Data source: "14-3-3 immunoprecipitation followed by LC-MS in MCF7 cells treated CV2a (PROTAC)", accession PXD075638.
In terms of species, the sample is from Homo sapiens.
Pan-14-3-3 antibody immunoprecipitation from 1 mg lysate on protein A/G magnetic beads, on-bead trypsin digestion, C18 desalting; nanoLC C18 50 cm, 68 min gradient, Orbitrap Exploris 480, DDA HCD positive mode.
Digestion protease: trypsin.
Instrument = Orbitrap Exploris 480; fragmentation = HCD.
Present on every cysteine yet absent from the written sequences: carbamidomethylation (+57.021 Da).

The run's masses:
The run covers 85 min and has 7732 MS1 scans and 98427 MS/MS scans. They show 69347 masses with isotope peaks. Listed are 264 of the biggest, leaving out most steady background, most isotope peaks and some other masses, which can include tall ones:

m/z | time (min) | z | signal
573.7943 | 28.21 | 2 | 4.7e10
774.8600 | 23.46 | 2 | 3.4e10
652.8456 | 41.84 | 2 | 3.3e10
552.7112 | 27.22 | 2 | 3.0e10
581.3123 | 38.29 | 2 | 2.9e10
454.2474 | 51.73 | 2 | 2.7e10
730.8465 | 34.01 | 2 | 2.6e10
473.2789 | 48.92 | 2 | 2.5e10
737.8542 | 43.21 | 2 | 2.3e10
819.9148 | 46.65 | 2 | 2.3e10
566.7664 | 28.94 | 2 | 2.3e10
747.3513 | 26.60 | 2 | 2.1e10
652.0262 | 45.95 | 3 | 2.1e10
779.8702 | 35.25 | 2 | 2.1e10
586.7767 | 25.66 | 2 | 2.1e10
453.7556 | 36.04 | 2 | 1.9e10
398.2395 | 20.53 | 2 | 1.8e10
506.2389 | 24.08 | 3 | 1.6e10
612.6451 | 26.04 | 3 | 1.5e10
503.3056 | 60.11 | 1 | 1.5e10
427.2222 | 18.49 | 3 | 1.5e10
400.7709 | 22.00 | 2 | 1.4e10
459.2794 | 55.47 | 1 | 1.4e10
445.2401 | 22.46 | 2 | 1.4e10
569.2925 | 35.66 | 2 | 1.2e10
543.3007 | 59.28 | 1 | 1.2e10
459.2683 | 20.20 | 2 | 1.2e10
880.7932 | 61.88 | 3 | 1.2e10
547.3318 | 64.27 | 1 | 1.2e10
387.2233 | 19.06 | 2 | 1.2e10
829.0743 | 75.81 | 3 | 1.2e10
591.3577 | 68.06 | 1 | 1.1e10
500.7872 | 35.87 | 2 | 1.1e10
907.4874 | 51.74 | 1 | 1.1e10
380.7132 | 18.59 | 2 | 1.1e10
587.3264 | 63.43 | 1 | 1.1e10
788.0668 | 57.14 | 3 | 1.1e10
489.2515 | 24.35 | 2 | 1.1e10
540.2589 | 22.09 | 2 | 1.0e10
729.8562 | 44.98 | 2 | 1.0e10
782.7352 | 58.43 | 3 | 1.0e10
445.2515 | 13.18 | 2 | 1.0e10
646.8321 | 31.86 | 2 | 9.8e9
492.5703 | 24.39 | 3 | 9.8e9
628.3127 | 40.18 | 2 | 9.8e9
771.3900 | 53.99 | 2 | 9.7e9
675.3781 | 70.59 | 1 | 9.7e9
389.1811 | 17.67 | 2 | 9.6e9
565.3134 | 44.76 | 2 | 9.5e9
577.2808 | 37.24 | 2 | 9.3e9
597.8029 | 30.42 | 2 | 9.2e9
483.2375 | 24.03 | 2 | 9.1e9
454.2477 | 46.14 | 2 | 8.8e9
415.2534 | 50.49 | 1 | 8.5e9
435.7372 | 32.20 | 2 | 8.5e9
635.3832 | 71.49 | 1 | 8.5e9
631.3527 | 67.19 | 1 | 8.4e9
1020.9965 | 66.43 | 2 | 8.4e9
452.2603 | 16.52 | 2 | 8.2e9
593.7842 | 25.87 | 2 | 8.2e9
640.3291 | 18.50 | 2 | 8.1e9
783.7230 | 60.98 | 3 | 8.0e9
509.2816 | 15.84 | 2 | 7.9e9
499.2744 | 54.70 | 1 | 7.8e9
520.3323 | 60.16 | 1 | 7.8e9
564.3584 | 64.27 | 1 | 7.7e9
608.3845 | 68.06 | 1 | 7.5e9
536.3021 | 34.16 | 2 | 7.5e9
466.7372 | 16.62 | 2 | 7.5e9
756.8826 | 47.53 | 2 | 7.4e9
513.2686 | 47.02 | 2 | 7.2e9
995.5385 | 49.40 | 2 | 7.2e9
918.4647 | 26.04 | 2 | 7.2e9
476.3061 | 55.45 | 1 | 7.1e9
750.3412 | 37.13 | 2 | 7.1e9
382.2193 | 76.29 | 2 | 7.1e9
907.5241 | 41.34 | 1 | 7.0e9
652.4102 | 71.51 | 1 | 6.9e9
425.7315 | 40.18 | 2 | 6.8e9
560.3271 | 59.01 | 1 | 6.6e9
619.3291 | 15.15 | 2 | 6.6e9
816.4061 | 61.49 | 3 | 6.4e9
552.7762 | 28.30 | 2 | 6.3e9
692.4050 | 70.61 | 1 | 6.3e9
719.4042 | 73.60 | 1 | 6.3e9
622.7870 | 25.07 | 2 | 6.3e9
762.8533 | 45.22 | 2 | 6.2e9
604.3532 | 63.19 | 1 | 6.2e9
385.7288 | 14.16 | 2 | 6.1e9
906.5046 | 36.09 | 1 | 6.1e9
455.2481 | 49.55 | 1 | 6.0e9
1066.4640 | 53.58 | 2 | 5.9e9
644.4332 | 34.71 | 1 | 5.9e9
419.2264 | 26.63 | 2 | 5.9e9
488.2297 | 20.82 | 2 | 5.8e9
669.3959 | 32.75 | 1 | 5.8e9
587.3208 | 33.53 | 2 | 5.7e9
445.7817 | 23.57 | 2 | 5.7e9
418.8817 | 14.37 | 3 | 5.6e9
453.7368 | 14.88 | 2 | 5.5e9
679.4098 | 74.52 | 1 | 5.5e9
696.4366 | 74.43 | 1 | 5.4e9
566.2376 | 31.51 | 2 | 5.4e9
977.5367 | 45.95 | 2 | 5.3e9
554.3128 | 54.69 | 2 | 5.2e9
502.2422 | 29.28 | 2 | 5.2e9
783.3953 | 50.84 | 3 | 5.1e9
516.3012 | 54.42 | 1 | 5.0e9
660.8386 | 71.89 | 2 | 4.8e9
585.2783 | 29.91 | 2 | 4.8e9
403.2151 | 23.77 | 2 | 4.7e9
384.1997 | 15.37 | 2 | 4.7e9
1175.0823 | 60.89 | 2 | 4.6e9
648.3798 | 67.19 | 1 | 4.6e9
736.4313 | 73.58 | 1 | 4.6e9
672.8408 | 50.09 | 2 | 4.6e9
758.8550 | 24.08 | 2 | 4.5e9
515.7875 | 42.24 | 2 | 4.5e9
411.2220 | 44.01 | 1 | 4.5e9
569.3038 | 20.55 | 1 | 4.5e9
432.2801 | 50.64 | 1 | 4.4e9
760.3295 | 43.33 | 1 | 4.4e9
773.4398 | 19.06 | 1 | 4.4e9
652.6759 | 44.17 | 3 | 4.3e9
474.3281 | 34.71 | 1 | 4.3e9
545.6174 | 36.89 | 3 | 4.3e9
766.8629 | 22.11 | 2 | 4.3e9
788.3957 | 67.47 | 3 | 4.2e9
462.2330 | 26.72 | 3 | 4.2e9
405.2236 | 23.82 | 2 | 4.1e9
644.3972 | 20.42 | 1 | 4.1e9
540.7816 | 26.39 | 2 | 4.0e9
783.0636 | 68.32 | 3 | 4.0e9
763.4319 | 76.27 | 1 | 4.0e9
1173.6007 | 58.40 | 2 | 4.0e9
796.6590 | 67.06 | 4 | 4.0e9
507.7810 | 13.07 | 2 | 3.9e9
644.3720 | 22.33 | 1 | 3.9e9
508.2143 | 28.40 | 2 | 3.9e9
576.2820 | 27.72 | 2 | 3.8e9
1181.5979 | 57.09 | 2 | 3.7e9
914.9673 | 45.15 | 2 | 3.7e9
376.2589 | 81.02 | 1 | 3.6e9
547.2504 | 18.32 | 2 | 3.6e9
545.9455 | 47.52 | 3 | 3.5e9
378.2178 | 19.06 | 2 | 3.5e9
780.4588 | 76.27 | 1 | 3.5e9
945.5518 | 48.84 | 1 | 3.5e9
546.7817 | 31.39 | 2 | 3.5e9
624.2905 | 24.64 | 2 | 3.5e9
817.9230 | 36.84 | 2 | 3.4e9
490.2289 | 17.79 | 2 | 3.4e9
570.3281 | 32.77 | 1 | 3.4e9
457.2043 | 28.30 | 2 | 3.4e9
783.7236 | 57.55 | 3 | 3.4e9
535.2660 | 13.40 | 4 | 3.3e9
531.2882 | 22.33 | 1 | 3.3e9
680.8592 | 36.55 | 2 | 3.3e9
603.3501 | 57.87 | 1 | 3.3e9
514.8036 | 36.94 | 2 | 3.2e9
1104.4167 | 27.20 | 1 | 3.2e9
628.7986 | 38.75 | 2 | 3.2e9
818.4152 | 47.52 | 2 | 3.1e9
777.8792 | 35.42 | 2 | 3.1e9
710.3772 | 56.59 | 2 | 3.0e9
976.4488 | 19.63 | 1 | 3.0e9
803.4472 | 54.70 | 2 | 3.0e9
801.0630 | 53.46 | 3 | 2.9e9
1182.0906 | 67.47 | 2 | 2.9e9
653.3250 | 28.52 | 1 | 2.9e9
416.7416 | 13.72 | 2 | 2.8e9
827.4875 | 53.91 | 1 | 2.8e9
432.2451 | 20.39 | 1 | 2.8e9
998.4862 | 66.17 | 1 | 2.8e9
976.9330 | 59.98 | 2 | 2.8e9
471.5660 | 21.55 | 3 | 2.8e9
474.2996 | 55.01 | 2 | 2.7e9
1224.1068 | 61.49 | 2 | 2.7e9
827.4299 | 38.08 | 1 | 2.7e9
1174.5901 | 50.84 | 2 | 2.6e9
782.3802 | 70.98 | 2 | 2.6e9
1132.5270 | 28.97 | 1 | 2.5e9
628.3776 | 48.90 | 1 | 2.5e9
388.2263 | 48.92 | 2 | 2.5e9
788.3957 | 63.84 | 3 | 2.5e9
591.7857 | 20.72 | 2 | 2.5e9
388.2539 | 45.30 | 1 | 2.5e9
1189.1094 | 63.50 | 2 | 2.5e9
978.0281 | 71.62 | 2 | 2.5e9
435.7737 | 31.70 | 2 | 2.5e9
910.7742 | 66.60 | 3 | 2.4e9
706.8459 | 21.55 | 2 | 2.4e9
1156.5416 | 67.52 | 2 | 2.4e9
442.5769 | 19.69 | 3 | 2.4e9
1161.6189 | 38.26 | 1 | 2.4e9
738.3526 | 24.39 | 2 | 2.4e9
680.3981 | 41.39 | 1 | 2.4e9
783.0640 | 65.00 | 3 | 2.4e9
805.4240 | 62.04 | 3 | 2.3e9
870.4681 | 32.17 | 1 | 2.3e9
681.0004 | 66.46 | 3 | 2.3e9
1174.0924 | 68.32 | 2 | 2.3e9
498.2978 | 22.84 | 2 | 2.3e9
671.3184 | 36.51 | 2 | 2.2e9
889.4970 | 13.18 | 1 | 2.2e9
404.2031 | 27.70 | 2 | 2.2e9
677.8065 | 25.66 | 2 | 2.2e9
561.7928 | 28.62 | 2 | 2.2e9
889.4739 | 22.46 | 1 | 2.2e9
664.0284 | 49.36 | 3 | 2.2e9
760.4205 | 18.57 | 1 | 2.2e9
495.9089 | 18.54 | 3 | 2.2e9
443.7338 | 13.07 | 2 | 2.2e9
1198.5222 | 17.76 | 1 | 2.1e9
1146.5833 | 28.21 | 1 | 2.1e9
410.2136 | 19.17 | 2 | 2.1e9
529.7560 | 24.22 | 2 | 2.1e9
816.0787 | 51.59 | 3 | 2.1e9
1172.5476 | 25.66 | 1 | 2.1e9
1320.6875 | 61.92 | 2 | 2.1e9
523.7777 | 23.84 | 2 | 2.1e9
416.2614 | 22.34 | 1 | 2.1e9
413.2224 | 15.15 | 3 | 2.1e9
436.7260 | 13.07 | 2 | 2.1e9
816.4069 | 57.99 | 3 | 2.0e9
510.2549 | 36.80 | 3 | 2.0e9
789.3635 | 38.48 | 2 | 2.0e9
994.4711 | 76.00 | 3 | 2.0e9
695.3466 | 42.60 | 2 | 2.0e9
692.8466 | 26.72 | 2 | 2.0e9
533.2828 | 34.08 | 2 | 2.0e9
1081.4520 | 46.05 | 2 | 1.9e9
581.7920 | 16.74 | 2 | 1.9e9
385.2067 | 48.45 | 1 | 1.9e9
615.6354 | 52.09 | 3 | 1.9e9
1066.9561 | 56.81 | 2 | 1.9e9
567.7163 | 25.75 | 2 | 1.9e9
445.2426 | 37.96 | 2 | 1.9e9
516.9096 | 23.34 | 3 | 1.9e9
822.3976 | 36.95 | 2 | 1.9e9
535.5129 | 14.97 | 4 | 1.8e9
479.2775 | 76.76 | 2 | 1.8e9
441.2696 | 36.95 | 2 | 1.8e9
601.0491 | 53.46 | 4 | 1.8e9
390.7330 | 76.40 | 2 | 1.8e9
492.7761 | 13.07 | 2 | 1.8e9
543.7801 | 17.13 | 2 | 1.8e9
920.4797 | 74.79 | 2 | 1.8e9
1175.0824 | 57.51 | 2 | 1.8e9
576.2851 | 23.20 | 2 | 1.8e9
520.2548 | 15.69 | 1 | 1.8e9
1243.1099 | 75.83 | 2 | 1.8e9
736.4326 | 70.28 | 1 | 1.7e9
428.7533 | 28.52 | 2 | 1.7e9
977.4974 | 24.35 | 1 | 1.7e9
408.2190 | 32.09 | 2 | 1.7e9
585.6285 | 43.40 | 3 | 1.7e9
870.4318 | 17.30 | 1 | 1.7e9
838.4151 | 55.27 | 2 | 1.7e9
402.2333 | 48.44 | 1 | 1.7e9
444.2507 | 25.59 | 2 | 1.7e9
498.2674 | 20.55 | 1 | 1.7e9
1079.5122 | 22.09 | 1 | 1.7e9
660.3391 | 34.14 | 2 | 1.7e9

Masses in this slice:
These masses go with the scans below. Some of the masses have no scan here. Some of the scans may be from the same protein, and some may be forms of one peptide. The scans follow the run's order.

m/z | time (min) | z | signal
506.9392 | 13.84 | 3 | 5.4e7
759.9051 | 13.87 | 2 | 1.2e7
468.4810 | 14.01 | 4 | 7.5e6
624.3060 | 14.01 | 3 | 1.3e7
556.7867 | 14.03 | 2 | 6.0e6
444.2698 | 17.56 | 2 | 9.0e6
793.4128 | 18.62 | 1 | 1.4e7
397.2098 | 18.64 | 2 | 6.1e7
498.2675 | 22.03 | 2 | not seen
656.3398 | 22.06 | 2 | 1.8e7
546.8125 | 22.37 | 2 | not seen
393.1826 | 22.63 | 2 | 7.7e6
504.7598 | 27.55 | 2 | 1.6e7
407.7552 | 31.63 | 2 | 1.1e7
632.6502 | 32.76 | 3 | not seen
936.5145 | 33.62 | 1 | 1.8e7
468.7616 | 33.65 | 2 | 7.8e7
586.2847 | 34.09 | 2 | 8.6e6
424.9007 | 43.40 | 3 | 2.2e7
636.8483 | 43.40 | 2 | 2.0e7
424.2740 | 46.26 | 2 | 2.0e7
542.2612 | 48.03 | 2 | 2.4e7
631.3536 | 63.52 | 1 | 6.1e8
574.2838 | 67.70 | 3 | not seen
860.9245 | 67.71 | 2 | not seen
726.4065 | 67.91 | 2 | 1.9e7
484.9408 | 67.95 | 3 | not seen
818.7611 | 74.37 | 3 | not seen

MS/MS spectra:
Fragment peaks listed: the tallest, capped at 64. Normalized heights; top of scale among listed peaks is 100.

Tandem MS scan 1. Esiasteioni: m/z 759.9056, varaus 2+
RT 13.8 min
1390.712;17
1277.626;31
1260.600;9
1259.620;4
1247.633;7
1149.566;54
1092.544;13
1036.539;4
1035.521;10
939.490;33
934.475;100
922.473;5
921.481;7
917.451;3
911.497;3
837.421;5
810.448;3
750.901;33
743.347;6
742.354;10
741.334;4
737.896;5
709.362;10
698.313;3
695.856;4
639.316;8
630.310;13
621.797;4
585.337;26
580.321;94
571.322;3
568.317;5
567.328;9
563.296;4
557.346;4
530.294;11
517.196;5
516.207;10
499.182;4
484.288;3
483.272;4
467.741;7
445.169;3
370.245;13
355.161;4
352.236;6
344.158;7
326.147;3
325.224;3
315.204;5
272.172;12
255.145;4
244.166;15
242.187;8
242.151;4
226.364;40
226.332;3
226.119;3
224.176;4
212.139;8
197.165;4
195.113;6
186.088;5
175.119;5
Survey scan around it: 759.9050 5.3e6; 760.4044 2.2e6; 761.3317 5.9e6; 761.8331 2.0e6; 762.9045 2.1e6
Explained peaks: 175.12 = y1 +R | 272.17 = y2 +P | 483.27 = y4 +PN | 580.32 = y5 +P | 709.36 = y6 +E | 837.42 = y7 +Q | 934.48 = y8 +P | 467.74 = y8^2 | 1035.52 = y9 +T | 1092.54 = y10 +G | 1149.57 = y11 +G | 1277.63 = y12 +Q | 639.32 = y12^2 | 1390.71 = y13 +L | 695.86 = y13^2 | 242.19 = b2 +KL | 370.25 = b3 +Q | 484.29 = b5 +GG | 585.34 = b6 +T | 810.45 = b8 +PQ | 939.49 = b9 +E | 1036.54 = b10 +P | 1247.63 = b12 +PN | 255.15 = y2-NH3 | 563.30 = y5-NH3 | 917.45 = y8-NH3 | 1259.62 = y12-H2O | 1260.60 = y12-NH3 | 630.31 = y12-H2O^2 | 224.18 = b2-H2O | 352.24 = b3-H2O | 567.33 = b6-H2O | 921.48 = b9-H2O | 911.50 = a9 | 750.90 = parent-H2O^2 | 186.09 = internal QG | 195.11 = internal PP | 226.12 = internal PQ | 242.15 = internal LQ | 344.16 = internal QGGT | 355.16 = internal PQE
Sequences that fit: {"KLQGGTPQEPPNPR": "99%"}

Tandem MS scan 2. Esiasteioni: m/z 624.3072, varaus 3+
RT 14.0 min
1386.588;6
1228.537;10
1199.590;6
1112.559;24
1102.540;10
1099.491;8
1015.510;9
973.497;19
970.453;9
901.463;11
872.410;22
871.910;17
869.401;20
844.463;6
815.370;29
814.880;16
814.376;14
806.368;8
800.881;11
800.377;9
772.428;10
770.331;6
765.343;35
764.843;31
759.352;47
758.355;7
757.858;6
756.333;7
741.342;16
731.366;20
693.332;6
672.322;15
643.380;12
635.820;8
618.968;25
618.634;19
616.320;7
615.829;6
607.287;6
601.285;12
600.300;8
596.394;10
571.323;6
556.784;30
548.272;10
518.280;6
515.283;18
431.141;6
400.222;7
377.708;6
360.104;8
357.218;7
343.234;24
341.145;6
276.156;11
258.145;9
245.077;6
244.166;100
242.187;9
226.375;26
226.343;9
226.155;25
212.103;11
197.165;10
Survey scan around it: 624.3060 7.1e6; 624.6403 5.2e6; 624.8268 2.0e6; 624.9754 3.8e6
Explained peaks: 244.17 = y2 +PK | 343.23 = y3 +V | 515.28 = y5 +GD | 258.15 = y5^2 | 643.38 = y6 +K | 772.43 = y7 +E | 901.46 = y8 +E | 1015.51 = y9 +N | 1112.56 = y10 +P | 556.78 = y10^2 | 1199.59 = y11 +S | 600.30 = y11^2 | 635.82 = y12^2 +A | 693.33 = y13^2 +D | 757.86 = y14^2 +E | 815.37 = y15^2 +D | 871.91 = y16^2 +L | 242.19 = b2 +KL | 357.22 = b3 +D | 601.29 = b5 +ED | 672.32 = b6 +A | 759.35 = b7 +S | 970.45 = b9 +PN | 1099.49 = b10 +E | 1228.54 = b11 +E | 764.84 = b14^2 +KGD | 814.38 = b15^2 +V | 226.16 = y2-H2O | 377.71 = y7-H2O^2 | 548.27 = y10-NH3^2 | 806.37 = y15-H2O^2 | 741.34 = b7-H2O | 756.33 = b14-NH3^2 | 618.63 = parent-NH3^3 | 212.10 = internal PN | 245.08 = internal DE | 341.15 = internal PNE | 360.10 = internal DED | 400.22 = internal KGDV | 431.14 = internal DEDA | 618.97 = parent-NH3^3 isotope | 758.36 = y14^2 isotope | 765.34 = b14^2 isotope | 814.88 = b15^2 isotope | 872.41 = y16^2 isotope
Sequences that fit: {"KLDEDASPNEEKGDVPK": "99%"}
Looks chimeric with: RLASTSDIEEK (2+), giving 276.16 = y2 | 518.28 = y4 | 731.37 = b7 | 973.50 = b9 | 1102.54 = b10

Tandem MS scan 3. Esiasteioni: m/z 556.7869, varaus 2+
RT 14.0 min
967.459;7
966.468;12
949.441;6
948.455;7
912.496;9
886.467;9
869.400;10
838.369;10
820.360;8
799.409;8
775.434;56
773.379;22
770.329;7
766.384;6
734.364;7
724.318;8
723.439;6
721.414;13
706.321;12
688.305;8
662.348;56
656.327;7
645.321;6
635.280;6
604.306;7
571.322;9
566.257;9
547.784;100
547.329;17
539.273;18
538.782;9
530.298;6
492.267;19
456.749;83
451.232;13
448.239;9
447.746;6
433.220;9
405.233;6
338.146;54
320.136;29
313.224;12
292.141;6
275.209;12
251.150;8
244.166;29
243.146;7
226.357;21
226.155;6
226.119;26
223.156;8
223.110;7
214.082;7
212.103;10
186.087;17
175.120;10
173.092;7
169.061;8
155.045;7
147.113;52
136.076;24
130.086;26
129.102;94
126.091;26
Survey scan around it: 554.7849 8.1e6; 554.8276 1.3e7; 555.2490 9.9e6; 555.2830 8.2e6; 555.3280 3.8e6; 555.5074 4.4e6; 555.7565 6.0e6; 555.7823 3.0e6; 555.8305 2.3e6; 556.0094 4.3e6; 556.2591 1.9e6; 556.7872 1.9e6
Explained peaks: 147.11 = y1 +K | 244.17 = y2 +P | 451.23 = y8^2 | 212.10 = b2 +PN | 770.33 = b7 | 869.40 = b8 +V | 966.47 = b9 +P | 129.10 = y1-H2O | 130.09 = y1-NH3 | 226.16 = y2-H2O | 948.46 = b9-H2O | 949.44 = b9-NH3 | 547.78 = parent-H2O^2
Sequences that fit: {"PNEEKGDVPK": "25%", "EAHLEKEEK": "15%"}

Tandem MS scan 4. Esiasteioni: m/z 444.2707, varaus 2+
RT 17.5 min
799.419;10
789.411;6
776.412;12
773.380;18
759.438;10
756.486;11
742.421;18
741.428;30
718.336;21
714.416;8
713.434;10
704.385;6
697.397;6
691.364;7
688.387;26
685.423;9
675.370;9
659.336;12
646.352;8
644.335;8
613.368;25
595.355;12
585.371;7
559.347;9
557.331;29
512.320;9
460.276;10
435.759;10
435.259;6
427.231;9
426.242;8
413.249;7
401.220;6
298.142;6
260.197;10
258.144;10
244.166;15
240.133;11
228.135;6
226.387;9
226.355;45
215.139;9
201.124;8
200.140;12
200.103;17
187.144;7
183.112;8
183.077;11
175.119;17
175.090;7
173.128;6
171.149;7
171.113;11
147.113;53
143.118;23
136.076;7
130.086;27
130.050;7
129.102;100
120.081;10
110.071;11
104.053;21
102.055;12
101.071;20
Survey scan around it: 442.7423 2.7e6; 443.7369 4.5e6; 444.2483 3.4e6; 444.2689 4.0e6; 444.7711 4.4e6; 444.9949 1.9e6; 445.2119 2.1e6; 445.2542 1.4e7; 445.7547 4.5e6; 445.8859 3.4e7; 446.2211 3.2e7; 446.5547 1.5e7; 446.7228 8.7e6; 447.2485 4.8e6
Explained peaks: 147.11 = y1 +K | 759.44 = y7 | 200.14 = b2 +KA | 512.32 = b5 +QAL | 613.37 = b6 +T | 741.43 = b7 +Q | 129.10 = y1-H2O | 130.09 = y1-NH3 | 258.14 = y2-NH3 | 183.11 = b2-NH3 | 595.36 = b6-H2O | 585.37 = a6 | 713.43 = a7 | 435.76 = parent-NH3^2 | 101.07 = immonium Q
Sequences that fit: {"KAQALTQK": "60%", "KALDKGQK": "40%"}

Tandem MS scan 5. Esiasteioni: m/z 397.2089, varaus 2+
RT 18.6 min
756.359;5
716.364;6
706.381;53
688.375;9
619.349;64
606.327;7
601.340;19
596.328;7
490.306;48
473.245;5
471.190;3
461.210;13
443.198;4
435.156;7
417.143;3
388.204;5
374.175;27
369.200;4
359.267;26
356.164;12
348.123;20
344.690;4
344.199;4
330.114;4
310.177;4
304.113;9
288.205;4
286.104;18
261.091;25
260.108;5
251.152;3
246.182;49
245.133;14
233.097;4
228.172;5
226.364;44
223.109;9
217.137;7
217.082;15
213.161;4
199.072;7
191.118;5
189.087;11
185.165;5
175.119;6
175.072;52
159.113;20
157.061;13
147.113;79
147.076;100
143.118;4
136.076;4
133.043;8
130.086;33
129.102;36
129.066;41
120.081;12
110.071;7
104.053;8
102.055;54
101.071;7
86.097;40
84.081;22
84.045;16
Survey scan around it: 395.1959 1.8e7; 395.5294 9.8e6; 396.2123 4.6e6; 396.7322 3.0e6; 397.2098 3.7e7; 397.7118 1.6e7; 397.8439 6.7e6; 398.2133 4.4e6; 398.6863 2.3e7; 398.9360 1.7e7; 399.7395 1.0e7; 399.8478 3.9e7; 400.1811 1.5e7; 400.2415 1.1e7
Explained peaks: 147.11 = y1 +K | 246.18 = y2 +V | 359.27 = y3 +L | 490.31 = y4 +M | 619.35 = y5 +E | 310.18 = y5^2 | 706.38 = y6 +S | 175.07 = b2 +SS | 304.11 = b3 +E | 435.16 = b4 +M | 129.10 = y1-H2O | 130.09 = y1-NH3 | 228.17 = y2-H2O | 601.34 = y5-H2O | 688.38 = y6-H2O | 344.69 = y6-H2O^2 | 157.06 = b2-H2O | 286.10 = b3-H2O | 417.14 = b4-H2O | 147.08 = a2 | 388.20 = parent-H2O^2 | 185.17 = internal LV-CO | 189.09 = internal SE-CO | 199.07 = internal SE-H2O | 213.16 = internal LV | 217.08 = internal SE | 217.14 = internal ML-CO | 233.10 = internal EM-CO | 245.13 = internal ML | 261.09 = internal EM | 330.11 = internal SEM-H2O | 344.20 = internal MLV | 348.12 = internal SEM | 356.16 = internal EML-H2O | 374.18 = internal EML | 461.21 = internal SEML | 473.25 = internal EMLV | 84.05 = immonium E-H2O | 84.08 = immonium K-NH3 | 86.10 = immonium L/I | 102.06 = immonium E | 104.05 = immonium M
Sequences that fit: {"SSEMLVK": "99%"}

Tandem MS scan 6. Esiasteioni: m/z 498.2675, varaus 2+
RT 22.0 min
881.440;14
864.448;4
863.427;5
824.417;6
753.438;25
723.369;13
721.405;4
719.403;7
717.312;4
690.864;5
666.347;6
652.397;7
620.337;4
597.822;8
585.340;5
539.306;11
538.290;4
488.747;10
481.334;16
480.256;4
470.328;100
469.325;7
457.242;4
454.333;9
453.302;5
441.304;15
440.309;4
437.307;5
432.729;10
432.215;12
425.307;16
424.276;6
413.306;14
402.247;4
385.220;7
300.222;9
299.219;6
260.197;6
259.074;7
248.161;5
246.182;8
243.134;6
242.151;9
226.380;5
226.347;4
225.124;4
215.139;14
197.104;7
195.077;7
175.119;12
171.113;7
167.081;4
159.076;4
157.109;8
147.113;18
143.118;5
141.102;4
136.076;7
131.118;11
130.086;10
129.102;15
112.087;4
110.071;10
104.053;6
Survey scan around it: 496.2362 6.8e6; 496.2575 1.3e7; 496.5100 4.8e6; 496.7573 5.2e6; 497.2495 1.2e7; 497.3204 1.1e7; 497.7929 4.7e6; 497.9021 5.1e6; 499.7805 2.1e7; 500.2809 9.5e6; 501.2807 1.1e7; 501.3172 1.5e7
Explained peaks: 147.11 = y1 +K | 246.18 = y2 +V | 538.29 = y4 +YE | 666.35 = y6 +GA | 723.37 = y7 +G | 824.42 = y8 +T | 881.44 = y9 +G | 171.11 = b2 +LG | 457.24 = b6 | 129.10 = y1-H2O | 130.09 = y1-NH3 | 863.43 = y9-H2O | 432.22 = y9-H2O^2 | 143.12 = a2 | 136.08 = immonium Y
Sequences that fit: {"LGTGGAYEVK selected as M+1": "99%"}

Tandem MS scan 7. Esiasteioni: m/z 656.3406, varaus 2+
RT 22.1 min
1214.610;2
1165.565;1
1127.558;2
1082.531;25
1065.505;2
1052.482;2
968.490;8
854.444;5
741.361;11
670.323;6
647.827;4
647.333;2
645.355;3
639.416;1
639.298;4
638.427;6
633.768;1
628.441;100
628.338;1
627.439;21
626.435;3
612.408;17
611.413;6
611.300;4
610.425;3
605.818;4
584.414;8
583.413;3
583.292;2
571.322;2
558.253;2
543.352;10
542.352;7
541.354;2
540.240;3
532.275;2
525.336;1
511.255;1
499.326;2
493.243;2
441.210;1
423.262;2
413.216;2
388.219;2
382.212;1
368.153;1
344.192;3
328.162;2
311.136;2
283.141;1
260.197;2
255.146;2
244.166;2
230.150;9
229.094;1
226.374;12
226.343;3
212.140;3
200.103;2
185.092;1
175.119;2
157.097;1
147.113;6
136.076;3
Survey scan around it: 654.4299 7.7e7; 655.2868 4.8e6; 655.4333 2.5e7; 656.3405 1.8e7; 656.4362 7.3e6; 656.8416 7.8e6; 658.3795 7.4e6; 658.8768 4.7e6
Explained peaks: 147.11 = y1 +K | 260.20 = y2 +L | 423.26 = y3 +Y | 583.29 = y4 +C | 670.32 = y5 +S | 741.36 = y6 +A | 854.44 = y7 +L | 968.49 = y8 +N | 1082.53 = y9 +N | 605.82 = y10^2 +K | 230.15 = b2 +TK | 344.19 = b3 +N | 571.32 = b5 +NL | 1052.48 = b9 | 1165.57 = b10 +L | 1065.51 = y9-NH3 | 212.14 = b2-H2O | 441.21 = b4-NH3 | 647.33 = parent-H2O^2 | 647.83 = parent-NH3^2 | 413.22 = internal NNLA | 136.08 = immonium Y
Sequences that fit: {"TKNNLASCYLK": "99%"}

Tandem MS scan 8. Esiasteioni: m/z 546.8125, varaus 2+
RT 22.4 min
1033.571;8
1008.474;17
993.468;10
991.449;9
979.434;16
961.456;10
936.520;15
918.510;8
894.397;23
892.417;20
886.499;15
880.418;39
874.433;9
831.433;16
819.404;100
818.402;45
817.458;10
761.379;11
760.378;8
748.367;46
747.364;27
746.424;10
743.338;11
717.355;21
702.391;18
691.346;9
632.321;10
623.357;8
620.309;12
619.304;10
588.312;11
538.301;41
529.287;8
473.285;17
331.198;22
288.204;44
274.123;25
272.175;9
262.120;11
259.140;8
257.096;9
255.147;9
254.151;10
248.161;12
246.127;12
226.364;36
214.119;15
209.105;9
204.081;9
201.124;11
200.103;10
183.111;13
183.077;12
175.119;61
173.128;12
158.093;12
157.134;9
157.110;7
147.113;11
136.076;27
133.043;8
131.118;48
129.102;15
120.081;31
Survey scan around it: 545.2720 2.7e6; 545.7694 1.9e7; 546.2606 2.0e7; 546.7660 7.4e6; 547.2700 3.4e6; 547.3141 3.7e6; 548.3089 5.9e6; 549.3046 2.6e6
Explained peaks: 175.12 = y1 +R | 623.36 = y5 | 936.52 = y8 +ALE | 746.42 = b6 | 817.46 = b7 +A | 918.51 = b8 +T | 157.11 = y1-H2O | 158.09 = y1-NH3 | 259.14 = y2-NH3 | 538.30 = parent-NH3^2 | 136.08 = immonium Y
Sequences that fit: {"RALEIYATR": "99%"}

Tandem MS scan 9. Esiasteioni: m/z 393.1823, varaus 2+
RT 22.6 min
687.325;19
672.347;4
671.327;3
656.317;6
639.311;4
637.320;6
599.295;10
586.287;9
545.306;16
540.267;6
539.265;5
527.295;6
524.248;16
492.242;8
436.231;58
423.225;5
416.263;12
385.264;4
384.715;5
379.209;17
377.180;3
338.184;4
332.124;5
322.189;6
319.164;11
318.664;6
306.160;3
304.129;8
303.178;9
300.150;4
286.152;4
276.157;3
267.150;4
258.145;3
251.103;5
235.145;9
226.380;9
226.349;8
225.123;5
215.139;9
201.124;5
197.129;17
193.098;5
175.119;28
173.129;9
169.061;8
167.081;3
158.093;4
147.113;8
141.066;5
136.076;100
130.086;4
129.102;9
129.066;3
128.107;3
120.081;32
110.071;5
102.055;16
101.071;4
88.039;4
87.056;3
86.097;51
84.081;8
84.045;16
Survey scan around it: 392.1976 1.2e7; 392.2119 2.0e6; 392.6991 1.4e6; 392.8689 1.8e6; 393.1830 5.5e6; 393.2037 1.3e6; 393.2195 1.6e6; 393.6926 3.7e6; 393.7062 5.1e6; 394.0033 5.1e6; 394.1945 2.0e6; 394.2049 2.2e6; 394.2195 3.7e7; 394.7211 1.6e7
Explained peaks: 175.12 = y1 +R | 322.19 = y2 +F | 379.21 = y3 +G | 436.23 = y4 +G | 599.30 = y5 +Y | 300.15 = y5^2 | 656.32 = y6 +G | 158.09 = y1-NH3 | 169.06 = b2-H2O | 332.12 = b3-H2O | 102.06 = a1 | 84.05 = immonium E-H2O | 120.08 = immonium F | 136.08 = immonium Y
Sequences that fit: {"EGYGGFR": "99%"}

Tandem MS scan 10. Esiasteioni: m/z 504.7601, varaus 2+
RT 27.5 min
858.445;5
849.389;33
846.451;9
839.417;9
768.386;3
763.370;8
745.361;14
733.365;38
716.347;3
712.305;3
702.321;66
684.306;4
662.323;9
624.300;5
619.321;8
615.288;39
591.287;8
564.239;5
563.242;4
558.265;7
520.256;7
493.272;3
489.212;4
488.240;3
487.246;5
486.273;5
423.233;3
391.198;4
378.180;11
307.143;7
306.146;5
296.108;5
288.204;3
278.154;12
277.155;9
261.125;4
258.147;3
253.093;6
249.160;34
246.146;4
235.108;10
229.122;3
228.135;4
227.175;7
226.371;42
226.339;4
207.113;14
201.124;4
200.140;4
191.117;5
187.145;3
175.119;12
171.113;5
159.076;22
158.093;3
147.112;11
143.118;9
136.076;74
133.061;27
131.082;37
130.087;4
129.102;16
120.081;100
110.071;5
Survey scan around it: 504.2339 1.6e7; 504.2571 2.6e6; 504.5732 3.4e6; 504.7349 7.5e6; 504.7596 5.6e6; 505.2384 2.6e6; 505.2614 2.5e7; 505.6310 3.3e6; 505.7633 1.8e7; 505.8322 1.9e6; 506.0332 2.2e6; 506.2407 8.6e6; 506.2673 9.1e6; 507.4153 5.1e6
Explained peaks: 133.06 = y1 +N | 246.15 = y2 +L | 253.09 = b2 +DH | 520.26 = b5 +PAV | 591.29 = b6 +A | 662.32 = b7 +A | 763.37 = b8 +T | 228.14 = y2-H2O | 229.12 = y2-NH3 | 745.36 = b8-H2O | 858.45 = b9-H2O | 110.07 = immonium H
Sequences that fit: {"DHPAVAATLN": "85%"}

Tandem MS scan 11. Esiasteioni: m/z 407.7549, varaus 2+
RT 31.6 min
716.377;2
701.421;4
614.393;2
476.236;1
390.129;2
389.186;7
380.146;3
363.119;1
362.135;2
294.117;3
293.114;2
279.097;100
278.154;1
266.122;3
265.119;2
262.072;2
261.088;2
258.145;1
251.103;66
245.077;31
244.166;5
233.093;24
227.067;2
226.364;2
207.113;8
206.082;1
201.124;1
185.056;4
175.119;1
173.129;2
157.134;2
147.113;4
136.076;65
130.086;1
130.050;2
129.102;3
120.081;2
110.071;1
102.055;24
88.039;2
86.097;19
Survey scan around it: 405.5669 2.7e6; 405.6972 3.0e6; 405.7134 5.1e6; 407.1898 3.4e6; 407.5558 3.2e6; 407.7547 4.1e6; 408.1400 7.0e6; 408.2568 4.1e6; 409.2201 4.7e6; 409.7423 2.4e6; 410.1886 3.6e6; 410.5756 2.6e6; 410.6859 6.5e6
Explained peaks: 147.11 = y1 +K | 244.17 = y2 +P | 614.39 = y6 | 701.42 = y7 +S | 201.12 = b2 +LS | 129.10 = y1-H2O | 130.09 = y1-NH3 | 173.13 = a2 | 86.10 = immonium L/I
Sequences that fit: {"LSSGLLPK": "90%"}

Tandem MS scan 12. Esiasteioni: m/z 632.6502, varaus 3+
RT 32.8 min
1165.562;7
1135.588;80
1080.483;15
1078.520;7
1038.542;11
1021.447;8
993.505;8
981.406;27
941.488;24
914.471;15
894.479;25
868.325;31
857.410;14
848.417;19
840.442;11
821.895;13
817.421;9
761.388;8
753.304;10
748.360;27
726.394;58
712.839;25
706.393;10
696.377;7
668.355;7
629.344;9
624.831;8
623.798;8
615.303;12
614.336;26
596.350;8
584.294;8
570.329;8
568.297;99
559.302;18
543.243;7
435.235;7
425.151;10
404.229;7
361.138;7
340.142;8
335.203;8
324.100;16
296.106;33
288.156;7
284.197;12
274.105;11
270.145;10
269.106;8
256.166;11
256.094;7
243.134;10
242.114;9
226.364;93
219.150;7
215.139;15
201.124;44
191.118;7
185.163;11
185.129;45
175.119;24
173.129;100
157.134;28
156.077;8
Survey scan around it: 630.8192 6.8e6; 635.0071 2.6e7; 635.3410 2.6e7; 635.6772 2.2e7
Explained peaks: 175.12 = y1 +R | 696.38 = y6 | 894.48 = y8 +PT | 1038.54 = y10 +GS | 1135.59 = y11 +P | 568.30 = y11^2 | 624.83 = y12^2 +L | 668.36 = y13^2 +S | 761.39 = y15^2 +GE | 848.42 = y17^2 +SS | 201.12 = b2 +SL | 288.16 = b3 +S | 712.84 = b15^2 | 270.15 = b3-H2O | 543.24 = b6-H2O | 173.13 = a2 | 242.11 = internal PGS | 256.09 = internal SGE-H2O | 274.11 = internal SGE | 361.14 = internal SSGE
Sequences that fit: {"SLSSGESLPGSPTHSLSPR": "90%"}

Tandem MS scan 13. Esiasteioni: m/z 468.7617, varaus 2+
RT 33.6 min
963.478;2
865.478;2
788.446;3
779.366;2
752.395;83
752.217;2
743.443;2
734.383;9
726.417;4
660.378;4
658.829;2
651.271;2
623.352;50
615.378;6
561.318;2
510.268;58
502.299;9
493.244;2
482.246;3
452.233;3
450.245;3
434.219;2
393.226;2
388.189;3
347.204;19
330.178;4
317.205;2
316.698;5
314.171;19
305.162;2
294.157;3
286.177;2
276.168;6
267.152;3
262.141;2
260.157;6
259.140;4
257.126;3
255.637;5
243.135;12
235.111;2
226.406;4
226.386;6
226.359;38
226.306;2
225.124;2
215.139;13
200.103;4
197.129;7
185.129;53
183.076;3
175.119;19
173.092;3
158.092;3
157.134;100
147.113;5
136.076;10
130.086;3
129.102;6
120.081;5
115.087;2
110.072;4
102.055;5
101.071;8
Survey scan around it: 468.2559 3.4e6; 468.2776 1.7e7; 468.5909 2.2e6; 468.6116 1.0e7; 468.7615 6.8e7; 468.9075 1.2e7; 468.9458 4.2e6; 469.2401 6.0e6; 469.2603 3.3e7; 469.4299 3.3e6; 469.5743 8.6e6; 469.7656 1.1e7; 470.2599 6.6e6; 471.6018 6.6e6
Explained peaks: 175.12 = y1 +R | 276.17 = y2 +T | 347.20 = y3 +A | 510.27 = y4 +Y | 255.64 = y4^2 | 623.35 = y5 +I | 752.40 = y6 +E | 865.48 = y7 +L | 185.13 = b2 +AL | 314.17 = b3 +E | 158.09 = y1-NH3 | 259.14 = y2-NH3 | 330.18 = y3-NH3 | 493.24 = y4-NH3 | 734.38 = y6-H2O | 157.13 = a2 | 286.18 = a3 | 173.09 = internal AT | 215.14 = internal LE-CO | 225.12 = internal LE-H2O | 243.14 = internal LE | 102.06 = immonium E | 136.08 = immonium Y
Sequences that fit: {"ALEIYATR": "99%"}
Looks chimeric with: VGHVGPLQIGQAVK (3+), giving 147.11 = y1 | 294.16 = b3 | 393.23 = b4 | 450.25 = b5 | 502.30 = y5 | 743.44 = y7 | 788.45 = b8

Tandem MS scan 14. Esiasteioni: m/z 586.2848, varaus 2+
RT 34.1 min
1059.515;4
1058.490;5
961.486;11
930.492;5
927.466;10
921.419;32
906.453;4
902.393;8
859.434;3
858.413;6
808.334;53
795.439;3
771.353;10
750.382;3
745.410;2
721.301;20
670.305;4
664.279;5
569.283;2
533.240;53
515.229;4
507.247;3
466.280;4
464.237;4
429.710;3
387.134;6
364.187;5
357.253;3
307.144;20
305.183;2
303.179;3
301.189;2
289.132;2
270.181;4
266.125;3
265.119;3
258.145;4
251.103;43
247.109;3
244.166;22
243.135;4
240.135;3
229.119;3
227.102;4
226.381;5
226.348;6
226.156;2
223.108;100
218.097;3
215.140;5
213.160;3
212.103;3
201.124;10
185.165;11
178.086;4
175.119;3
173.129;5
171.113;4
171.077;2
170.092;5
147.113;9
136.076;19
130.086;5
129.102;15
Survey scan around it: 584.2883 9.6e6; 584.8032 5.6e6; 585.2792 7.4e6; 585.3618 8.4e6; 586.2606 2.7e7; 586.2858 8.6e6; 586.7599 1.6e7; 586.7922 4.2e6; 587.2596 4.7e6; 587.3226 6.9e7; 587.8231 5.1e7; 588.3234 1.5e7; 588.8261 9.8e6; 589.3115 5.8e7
Explained peaks: 147.11 = y1 +K | 305.18 = y3 +TG | 507.25 = y5 +SD | 670.31 = y6 +Y | 771.35 = y7 +T | 902.39 = y8 +M | 1058.49 = y10 +GV | 171.11 = b2 +LG | 270.18 = b3 +V | 129.10 = y1-H2O | 130.09 = y1-NH3 | 136.08 = immonium Y
Sequences that fit: {"LGVMTYSDTGK": "90%"}
Looks chimeric with: SYLSGMPECK (2+), giving 251.10 = b2 | 307.14 = y2 | 364.19 = b3 | 533.24 = y4 | 664.28 = y5 | 721.30 = y6 | 808.33 = y7 | 921.42 = y8

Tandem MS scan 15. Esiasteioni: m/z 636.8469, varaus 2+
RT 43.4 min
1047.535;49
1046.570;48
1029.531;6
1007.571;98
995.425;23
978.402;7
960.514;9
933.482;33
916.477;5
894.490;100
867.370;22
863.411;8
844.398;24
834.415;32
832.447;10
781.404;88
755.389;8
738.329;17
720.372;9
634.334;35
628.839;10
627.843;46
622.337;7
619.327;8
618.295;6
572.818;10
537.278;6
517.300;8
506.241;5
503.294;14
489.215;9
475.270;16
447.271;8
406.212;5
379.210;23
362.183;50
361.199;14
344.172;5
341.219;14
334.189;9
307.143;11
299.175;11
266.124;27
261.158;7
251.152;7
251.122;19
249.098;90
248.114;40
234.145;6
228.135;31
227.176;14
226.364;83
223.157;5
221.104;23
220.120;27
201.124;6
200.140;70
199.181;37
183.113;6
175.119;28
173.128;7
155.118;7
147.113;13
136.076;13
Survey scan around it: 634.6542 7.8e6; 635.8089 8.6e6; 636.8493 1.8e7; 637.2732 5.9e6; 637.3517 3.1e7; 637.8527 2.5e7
Explained peaks: 175.12 = y1 +R | 503.29 = y4 +SQI | 634.33 = y5 +M | 781.40 = y6 +F | 894.49 = y7 +L | 1007.57 = y8 +L | 572.82 = y9^2 +H | 266.12 = b2 +QH | 379.21 = b3 +L | 248.11 = b2-H2O | 249.10 = b2-NH3 | 361.20 = b3-H2O | 362.18 = b3-NH3 | 475.27 = b4-NH3 | 622.34 = b5-NH3 | 627.84 = parent-H2O^2 | 199.18 = internal LL-CO | 223.16 = internal HL-CO | 227.18 = internal LL | 251.15 = internal HL | 261.16 = internal LF
Sequences that fit: {"QHLLFMSQIR": "99%"}

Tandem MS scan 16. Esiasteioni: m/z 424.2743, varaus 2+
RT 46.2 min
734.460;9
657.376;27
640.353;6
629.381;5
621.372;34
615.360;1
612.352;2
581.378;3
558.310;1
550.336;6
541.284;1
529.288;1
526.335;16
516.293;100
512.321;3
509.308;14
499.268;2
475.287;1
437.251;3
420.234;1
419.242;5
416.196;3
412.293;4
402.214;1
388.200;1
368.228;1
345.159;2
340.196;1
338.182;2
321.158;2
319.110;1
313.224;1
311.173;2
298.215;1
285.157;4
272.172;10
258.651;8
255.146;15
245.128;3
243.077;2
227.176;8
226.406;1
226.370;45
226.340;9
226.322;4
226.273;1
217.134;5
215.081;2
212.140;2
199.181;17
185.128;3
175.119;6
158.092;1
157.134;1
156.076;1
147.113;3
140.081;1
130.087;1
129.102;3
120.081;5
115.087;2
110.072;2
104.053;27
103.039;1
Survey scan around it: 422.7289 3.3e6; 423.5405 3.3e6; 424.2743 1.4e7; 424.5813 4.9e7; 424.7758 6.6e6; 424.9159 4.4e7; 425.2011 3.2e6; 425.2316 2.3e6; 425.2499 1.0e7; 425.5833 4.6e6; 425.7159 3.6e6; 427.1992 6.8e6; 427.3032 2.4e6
Explained peaks: 175.12 = y1 +R | 338.18 = y2 +Y | 437.25 = y3 +V | 550.34 = y4 +L | 621.37 = y5 +A | 734.46 = y6 +L | 227.18 = b2 +IL | 298.22 = b3 +A | 158.09 = y1-NH3 | 321.16 = y2-NH3 | 419.24 = y3-H2O | 199.18 = a2
Sequences that fit: {"ILALVYR": "99%"}

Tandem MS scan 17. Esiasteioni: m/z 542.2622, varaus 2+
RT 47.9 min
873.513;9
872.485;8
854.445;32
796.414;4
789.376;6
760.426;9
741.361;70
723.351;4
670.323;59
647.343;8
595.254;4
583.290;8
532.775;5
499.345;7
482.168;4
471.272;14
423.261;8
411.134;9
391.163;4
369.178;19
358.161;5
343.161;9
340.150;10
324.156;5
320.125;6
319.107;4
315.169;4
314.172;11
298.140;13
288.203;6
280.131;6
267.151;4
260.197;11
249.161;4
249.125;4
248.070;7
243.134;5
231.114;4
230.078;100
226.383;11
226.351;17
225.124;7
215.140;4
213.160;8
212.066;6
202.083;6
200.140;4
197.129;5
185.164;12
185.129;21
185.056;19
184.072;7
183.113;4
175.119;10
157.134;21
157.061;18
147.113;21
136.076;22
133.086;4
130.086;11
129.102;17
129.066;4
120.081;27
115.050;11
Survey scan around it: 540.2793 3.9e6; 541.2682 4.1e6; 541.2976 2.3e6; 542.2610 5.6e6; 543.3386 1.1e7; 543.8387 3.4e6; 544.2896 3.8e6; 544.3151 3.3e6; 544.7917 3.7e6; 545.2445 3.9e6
Relative to scan 7, the neutral mass is about 228.16 Da lighter. Shared peaks include scan 7's y1, y2, y3, y4, y5, y6 and y7. Shifted by that mass: scan 7's b5 to 343.16 (b3 here).
Explained peaks: 147.11 = y1 +K | 260.20 = y2 +L | 423.26 = y3 +Y | 583.29 = y4 +C | 670.32 = y5 +S | 741.36 = y6 +A | 854.45 = y7 +L | 230.08 = b2 +N(+0.98)N | 343.16 = b3 +L | 129.10 = y1-H2O | 130.09 = y1-NH3 | 723.35 = y6-H2O | 212.07 = b2-H2O | 202.08 = a2 | 315.17 = a3 | 157.13 = internal LA-CO | 185.13 = internal LA | 248.07 = internal SC | 319.11 = internal ASC | 411.13 = internal SCY | 482.17 = internal ASCY | 136.08 = immonium Y
Sequences that fit: {"N(+0.98)NLASCYLK": "55%", "NN(+0.98)LASCYLK": "45%"}

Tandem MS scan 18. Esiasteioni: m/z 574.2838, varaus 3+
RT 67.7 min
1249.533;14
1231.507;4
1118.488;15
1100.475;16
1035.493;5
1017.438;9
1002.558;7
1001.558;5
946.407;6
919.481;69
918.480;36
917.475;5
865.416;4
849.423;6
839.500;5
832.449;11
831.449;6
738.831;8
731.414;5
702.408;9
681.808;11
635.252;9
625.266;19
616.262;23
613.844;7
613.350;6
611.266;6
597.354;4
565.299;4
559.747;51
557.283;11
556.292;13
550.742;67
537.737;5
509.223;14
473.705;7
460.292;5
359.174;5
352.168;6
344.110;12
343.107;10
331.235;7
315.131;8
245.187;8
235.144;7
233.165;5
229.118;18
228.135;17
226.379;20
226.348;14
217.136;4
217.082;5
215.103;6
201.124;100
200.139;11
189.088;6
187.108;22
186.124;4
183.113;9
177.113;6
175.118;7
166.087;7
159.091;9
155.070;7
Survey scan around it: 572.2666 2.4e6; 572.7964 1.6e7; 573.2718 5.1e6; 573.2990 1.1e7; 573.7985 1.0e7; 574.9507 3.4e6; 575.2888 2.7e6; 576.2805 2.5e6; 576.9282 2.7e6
Explained peaks: 245.19 = y2 +IL | 189.09 = b2 +TS | 635.25 = b6 | 946.41 = b9 +PDV | 473.71 = b9^2 | 1017.44 = b10 +A | 509.22 = b10^2 | 1118.49 = b11 +T | 559.75 = b11^2 | 1249.53 = b12 +M | 625.27 = b12^2 | 681.81 = b13^2 +L | 738.83 = b14^2 +N | 1100.48 = b11-H2O | 550.74 = b11-H2O^2 | 1231.51 = b12-H2O | 616.26 = b12-H2O^2 | 359.17 = internal MLN
Sequences that fit: {"TSGHDHPDVATMLNIL": "99%"}

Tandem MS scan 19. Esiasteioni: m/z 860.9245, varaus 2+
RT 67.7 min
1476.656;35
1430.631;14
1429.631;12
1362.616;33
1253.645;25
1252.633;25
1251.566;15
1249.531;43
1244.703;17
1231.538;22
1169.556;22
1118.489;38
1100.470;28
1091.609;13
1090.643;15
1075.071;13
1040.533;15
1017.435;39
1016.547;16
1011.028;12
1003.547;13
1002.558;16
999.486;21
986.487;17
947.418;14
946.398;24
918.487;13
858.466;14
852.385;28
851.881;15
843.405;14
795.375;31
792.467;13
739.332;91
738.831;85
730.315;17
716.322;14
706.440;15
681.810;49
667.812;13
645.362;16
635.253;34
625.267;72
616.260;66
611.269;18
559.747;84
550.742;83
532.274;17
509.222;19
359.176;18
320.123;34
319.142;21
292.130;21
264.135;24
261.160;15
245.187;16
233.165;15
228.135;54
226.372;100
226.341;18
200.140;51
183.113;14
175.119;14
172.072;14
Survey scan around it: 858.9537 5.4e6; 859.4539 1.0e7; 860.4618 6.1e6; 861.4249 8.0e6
The same neutral mass as scan 18, at another charge and at about the same time. Shared peaks include scan 18's b10^2, b11, b11^2, b12, b12^2, b13^2, b14^2 and y2.
Explained peaks: 245.19 = y2 +IL | 635.25 = b6 | 946.40 = b9 +PDV | 1017.44 = b10 +A | 509.22 = b10^2 | 1118.49 = b11 +T | 559.75 = b11^2 | 1249.53 = b12 +M | 625.27 = b12^2 | 1362.62 = b13 +L | 681.81 = b13^2 | 1476.66 = b14 +N | 738.83 = b14^2 | 795.38 = b15^2 +I | 1100.47 = b11-H2O | 550.74 = b11-H2O^2 | 616.26 = b12-H2O^2 | 730.32 = b14-NH3^2 | 200.14 = internal LN-CO | 228.14 = internal LN | 359.18 = internal MLN | 739.33 = b14^2 isotope
Sequences that fit: {"TSGHDHPDVATMLNIL": "99%"}

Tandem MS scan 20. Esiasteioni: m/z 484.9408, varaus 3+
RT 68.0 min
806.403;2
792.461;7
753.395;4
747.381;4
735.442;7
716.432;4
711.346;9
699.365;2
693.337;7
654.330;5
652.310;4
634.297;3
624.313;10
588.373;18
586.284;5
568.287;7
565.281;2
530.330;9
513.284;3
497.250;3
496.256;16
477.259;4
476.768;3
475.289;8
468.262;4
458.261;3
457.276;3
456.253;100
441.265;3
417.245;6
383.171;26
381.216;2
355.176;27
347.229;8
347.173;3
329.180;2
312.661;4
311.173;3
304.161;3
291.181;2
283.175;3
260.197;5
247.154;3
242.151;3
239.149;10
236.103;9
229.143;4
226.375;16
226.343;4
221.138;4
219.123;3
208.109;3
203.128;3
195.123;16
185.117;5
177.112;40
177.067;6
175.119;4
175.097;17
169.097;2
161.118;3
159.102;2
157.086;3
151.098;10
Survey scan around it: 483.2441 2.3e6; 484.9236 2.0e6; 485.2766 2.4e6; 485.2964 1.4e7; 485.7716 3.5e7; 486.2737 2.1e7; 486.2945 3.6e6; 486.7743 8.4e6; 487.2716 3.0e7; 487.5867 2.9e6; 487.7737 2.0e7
Explained peaks: 175.12 = y1 +R | 304.16 = y2 +E | 417.25 = y3 +L | 530.33 = y4 +L | 716.43 = y6 +SV | 169.10 = b2 +AP | 311.17 = b4 +AA | 497.25 = b5 +W | 568.29 = b6 +A | 283.18 = a4
Sequences that fit: {"APAAWAPASVLLER selected as M+1": "90%"}

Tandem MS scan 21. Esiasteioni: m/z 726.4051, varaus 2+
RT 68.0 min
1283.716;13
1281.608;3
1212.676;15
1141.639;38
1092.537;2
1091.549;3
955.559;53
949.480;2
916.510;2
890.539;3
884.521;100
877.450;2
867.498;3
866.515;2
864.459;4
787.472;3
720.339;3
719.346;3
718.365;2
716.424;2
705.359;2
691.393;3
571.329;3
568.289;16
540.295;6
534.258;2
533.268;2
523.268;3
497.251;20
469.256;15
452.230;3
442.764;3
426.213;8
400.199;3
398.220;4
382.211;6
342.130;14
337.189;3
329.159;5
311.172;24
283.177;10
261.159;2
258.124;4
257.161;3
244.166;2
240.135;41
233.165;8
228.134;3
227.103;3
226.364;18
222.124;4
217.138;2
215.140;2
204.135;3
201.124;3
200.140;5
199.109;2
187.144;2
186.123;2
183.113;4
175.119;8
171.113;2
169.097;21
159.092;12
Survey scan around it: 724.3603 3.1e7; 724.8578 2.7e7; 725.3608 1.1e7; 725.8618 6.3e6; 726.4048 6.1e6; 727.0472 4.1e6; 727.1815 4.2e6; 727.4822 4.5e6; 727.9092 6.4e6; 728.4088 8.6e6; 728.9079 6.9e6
Explained peaks: 175.12 = y1 +R | 716.42 = y6 | 787.47 = y7 +A | 884.52 = y8 +P | 442.76 = y8^2 | 955.56 = y9 +A | 1141.64 = y10 +W | 571.33 = y10^2 | 1212.68 = y11 +A | 1283.72 = y12 +A | 169.10 = b2 +AP | 240.14 = b3 +A | 311.17 = b4 +A | 497.25 = b5 +W | 568.29 = b6 +A | 866.52 = y8-H2O | 867.50 = y8-NH3 | 222.12 = b3-H2O | 718.37 = b8-H2O | 283.18 = a4 | 469.26 = a5 | 540.30 = a6 | 258.12 = internal AW | 329.16 = internal AAW | 400.20 = internal AAWA | 426.21 = internal PAAW | 159.09 = immonium W
Sequences that fit: {"APAAWAPASVLLER": "99%"}

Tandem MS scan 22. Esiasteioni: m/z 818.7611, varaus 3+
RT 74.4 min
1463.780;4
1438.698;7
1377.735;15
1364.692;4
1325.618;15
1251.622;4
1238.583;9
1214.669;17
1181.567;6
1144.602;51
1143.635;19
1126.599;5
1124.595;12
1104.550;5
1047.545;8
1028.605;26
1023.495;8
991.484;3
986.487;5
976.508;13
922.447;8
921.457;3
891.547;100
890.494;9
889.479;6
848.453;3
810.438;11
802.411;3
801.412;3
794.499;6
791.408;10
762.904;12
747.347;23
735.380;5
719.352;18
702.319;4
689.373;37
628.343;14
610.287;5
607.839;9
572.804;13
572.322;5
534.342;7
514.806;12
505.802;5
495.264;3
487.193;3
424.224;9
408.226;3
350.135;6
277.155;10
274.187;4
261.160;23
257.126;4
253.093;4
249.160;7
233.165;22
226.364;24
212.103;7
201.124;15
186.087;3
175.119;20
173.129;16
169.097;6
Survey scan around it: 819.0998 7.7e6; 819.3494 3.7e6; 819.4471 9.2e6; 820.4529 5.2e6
Explained peaks: 175.12 = y1 +R | 274.19 = y2 +V | 889.48 = y8 | 976.51 = y9 +S | 1047.55 = y10 +A | 1144.60 = y11 +P | 572.80 = y11^2 | 277.16 = b2 +YL | 801.41 = y7-NH3 | 1126.60 = y11-H2O | 249.16 = a2 | 257.13 = internal AGQ | 408.23 = internal PNPV | 802.41 = y7-NH3 isotope
Sequences that fit: {"YLLPNPVAGQAWPASAETSNLVR": "90%"}

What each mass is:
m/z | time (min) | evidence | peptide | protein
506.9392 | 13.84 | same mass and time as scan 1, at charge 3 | KLQGGTPQEPPNPR | KLC2
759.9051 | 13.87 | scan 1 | KLQGGTPQEPPNPR | KLC2
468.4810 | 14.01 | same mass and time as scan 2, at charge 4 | KLDEDASPNEEKGDVPK | KLC2
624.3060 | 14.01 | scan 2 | KLDEDASPNEEKGDVPK | KLC2
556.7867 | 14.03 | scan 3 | PNEEKGDVPK (only a guess) | KLC2, if the peptide is right
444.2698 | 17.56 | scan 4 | KAQALTQK (uncertain) | YME1L1, if the peptide is right
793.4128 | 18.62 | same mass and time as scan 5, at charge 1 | SSEMLVK | KLC2
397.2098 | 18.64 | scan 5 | SSEMLVK | KLC2
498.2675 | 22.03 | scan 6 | LGTGGAYEVK selected as M+1 | MAST4
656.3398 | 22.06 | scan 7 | TKNNLASCYLK | KLC2 (or a close relative)
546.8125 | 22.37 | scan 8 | RALEIYATR | KLC2
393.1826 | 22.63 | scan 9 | EGYGGFR | DDX21
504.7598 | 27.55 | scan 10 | DHPAVAATLN | KLC2 (or a close relative)
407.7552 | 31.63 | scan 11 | LSSGLLPK | MAST4
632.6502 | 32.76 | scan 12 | SLSSGESLPGSPTHSLSPR | MAST4
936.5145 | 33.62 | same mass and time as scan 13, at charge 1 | ALEIYATR | KLC2
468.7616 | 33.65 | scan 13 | ALEIYATR | KLC2
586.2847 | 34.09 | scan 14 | LGVMTYSDTGK | YME1L1
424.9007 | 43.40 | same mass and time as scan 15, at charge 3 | QHLLFMSQIR | KLC2
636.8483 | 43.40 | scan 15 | QHLLFMSQIR | KLC2
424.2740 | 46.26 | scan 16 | ILALVYR | KLC2 (or a close relative)
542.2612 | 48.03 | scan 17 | N(+0.98)NLASCYLK (site uncertain) | KLC2 (or a close relative)
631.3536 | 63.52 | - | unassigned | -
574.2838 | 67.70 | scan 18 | TSGHDHPDVATMLNIL | KLC2 (or a close relative)
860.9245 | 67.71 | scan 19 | TSGHDHPDVATMLNIL | KLC2 (or a close relative)
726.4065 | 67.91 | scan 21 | APAAWAPASVLLER | MAST4
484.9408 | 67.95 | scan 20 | APAAWAPASVLLER selected as M+1 | MAST4
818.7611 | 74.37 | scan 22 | YLLPNPVAGQAWPASAETSNLVR | MAST4

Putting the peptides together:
- Scans 1, 2, 5, 7, 8, 10, 13, 15, 16, 17, 18 and 19: 11 peptides of Kinesin light chain 2 (KLC2, Q9H0B6). These scans cover residues 135-161, 231-251, 277-286, 349-357, 368-378 and 556-576 of its 622 residues. 5 of the peptides could also come from a close relative. Scan 3 may belong here too.
- Scans 6, 11, 12, 20, 21 and 22: 5 peptides of Microtubule-associated serine/threonine-protein kinase 4 (MAST4, O15021). These scans cover residues 77-90, 175-197, 829-838, 971-978 and 1290-1308 of its 2623 residues.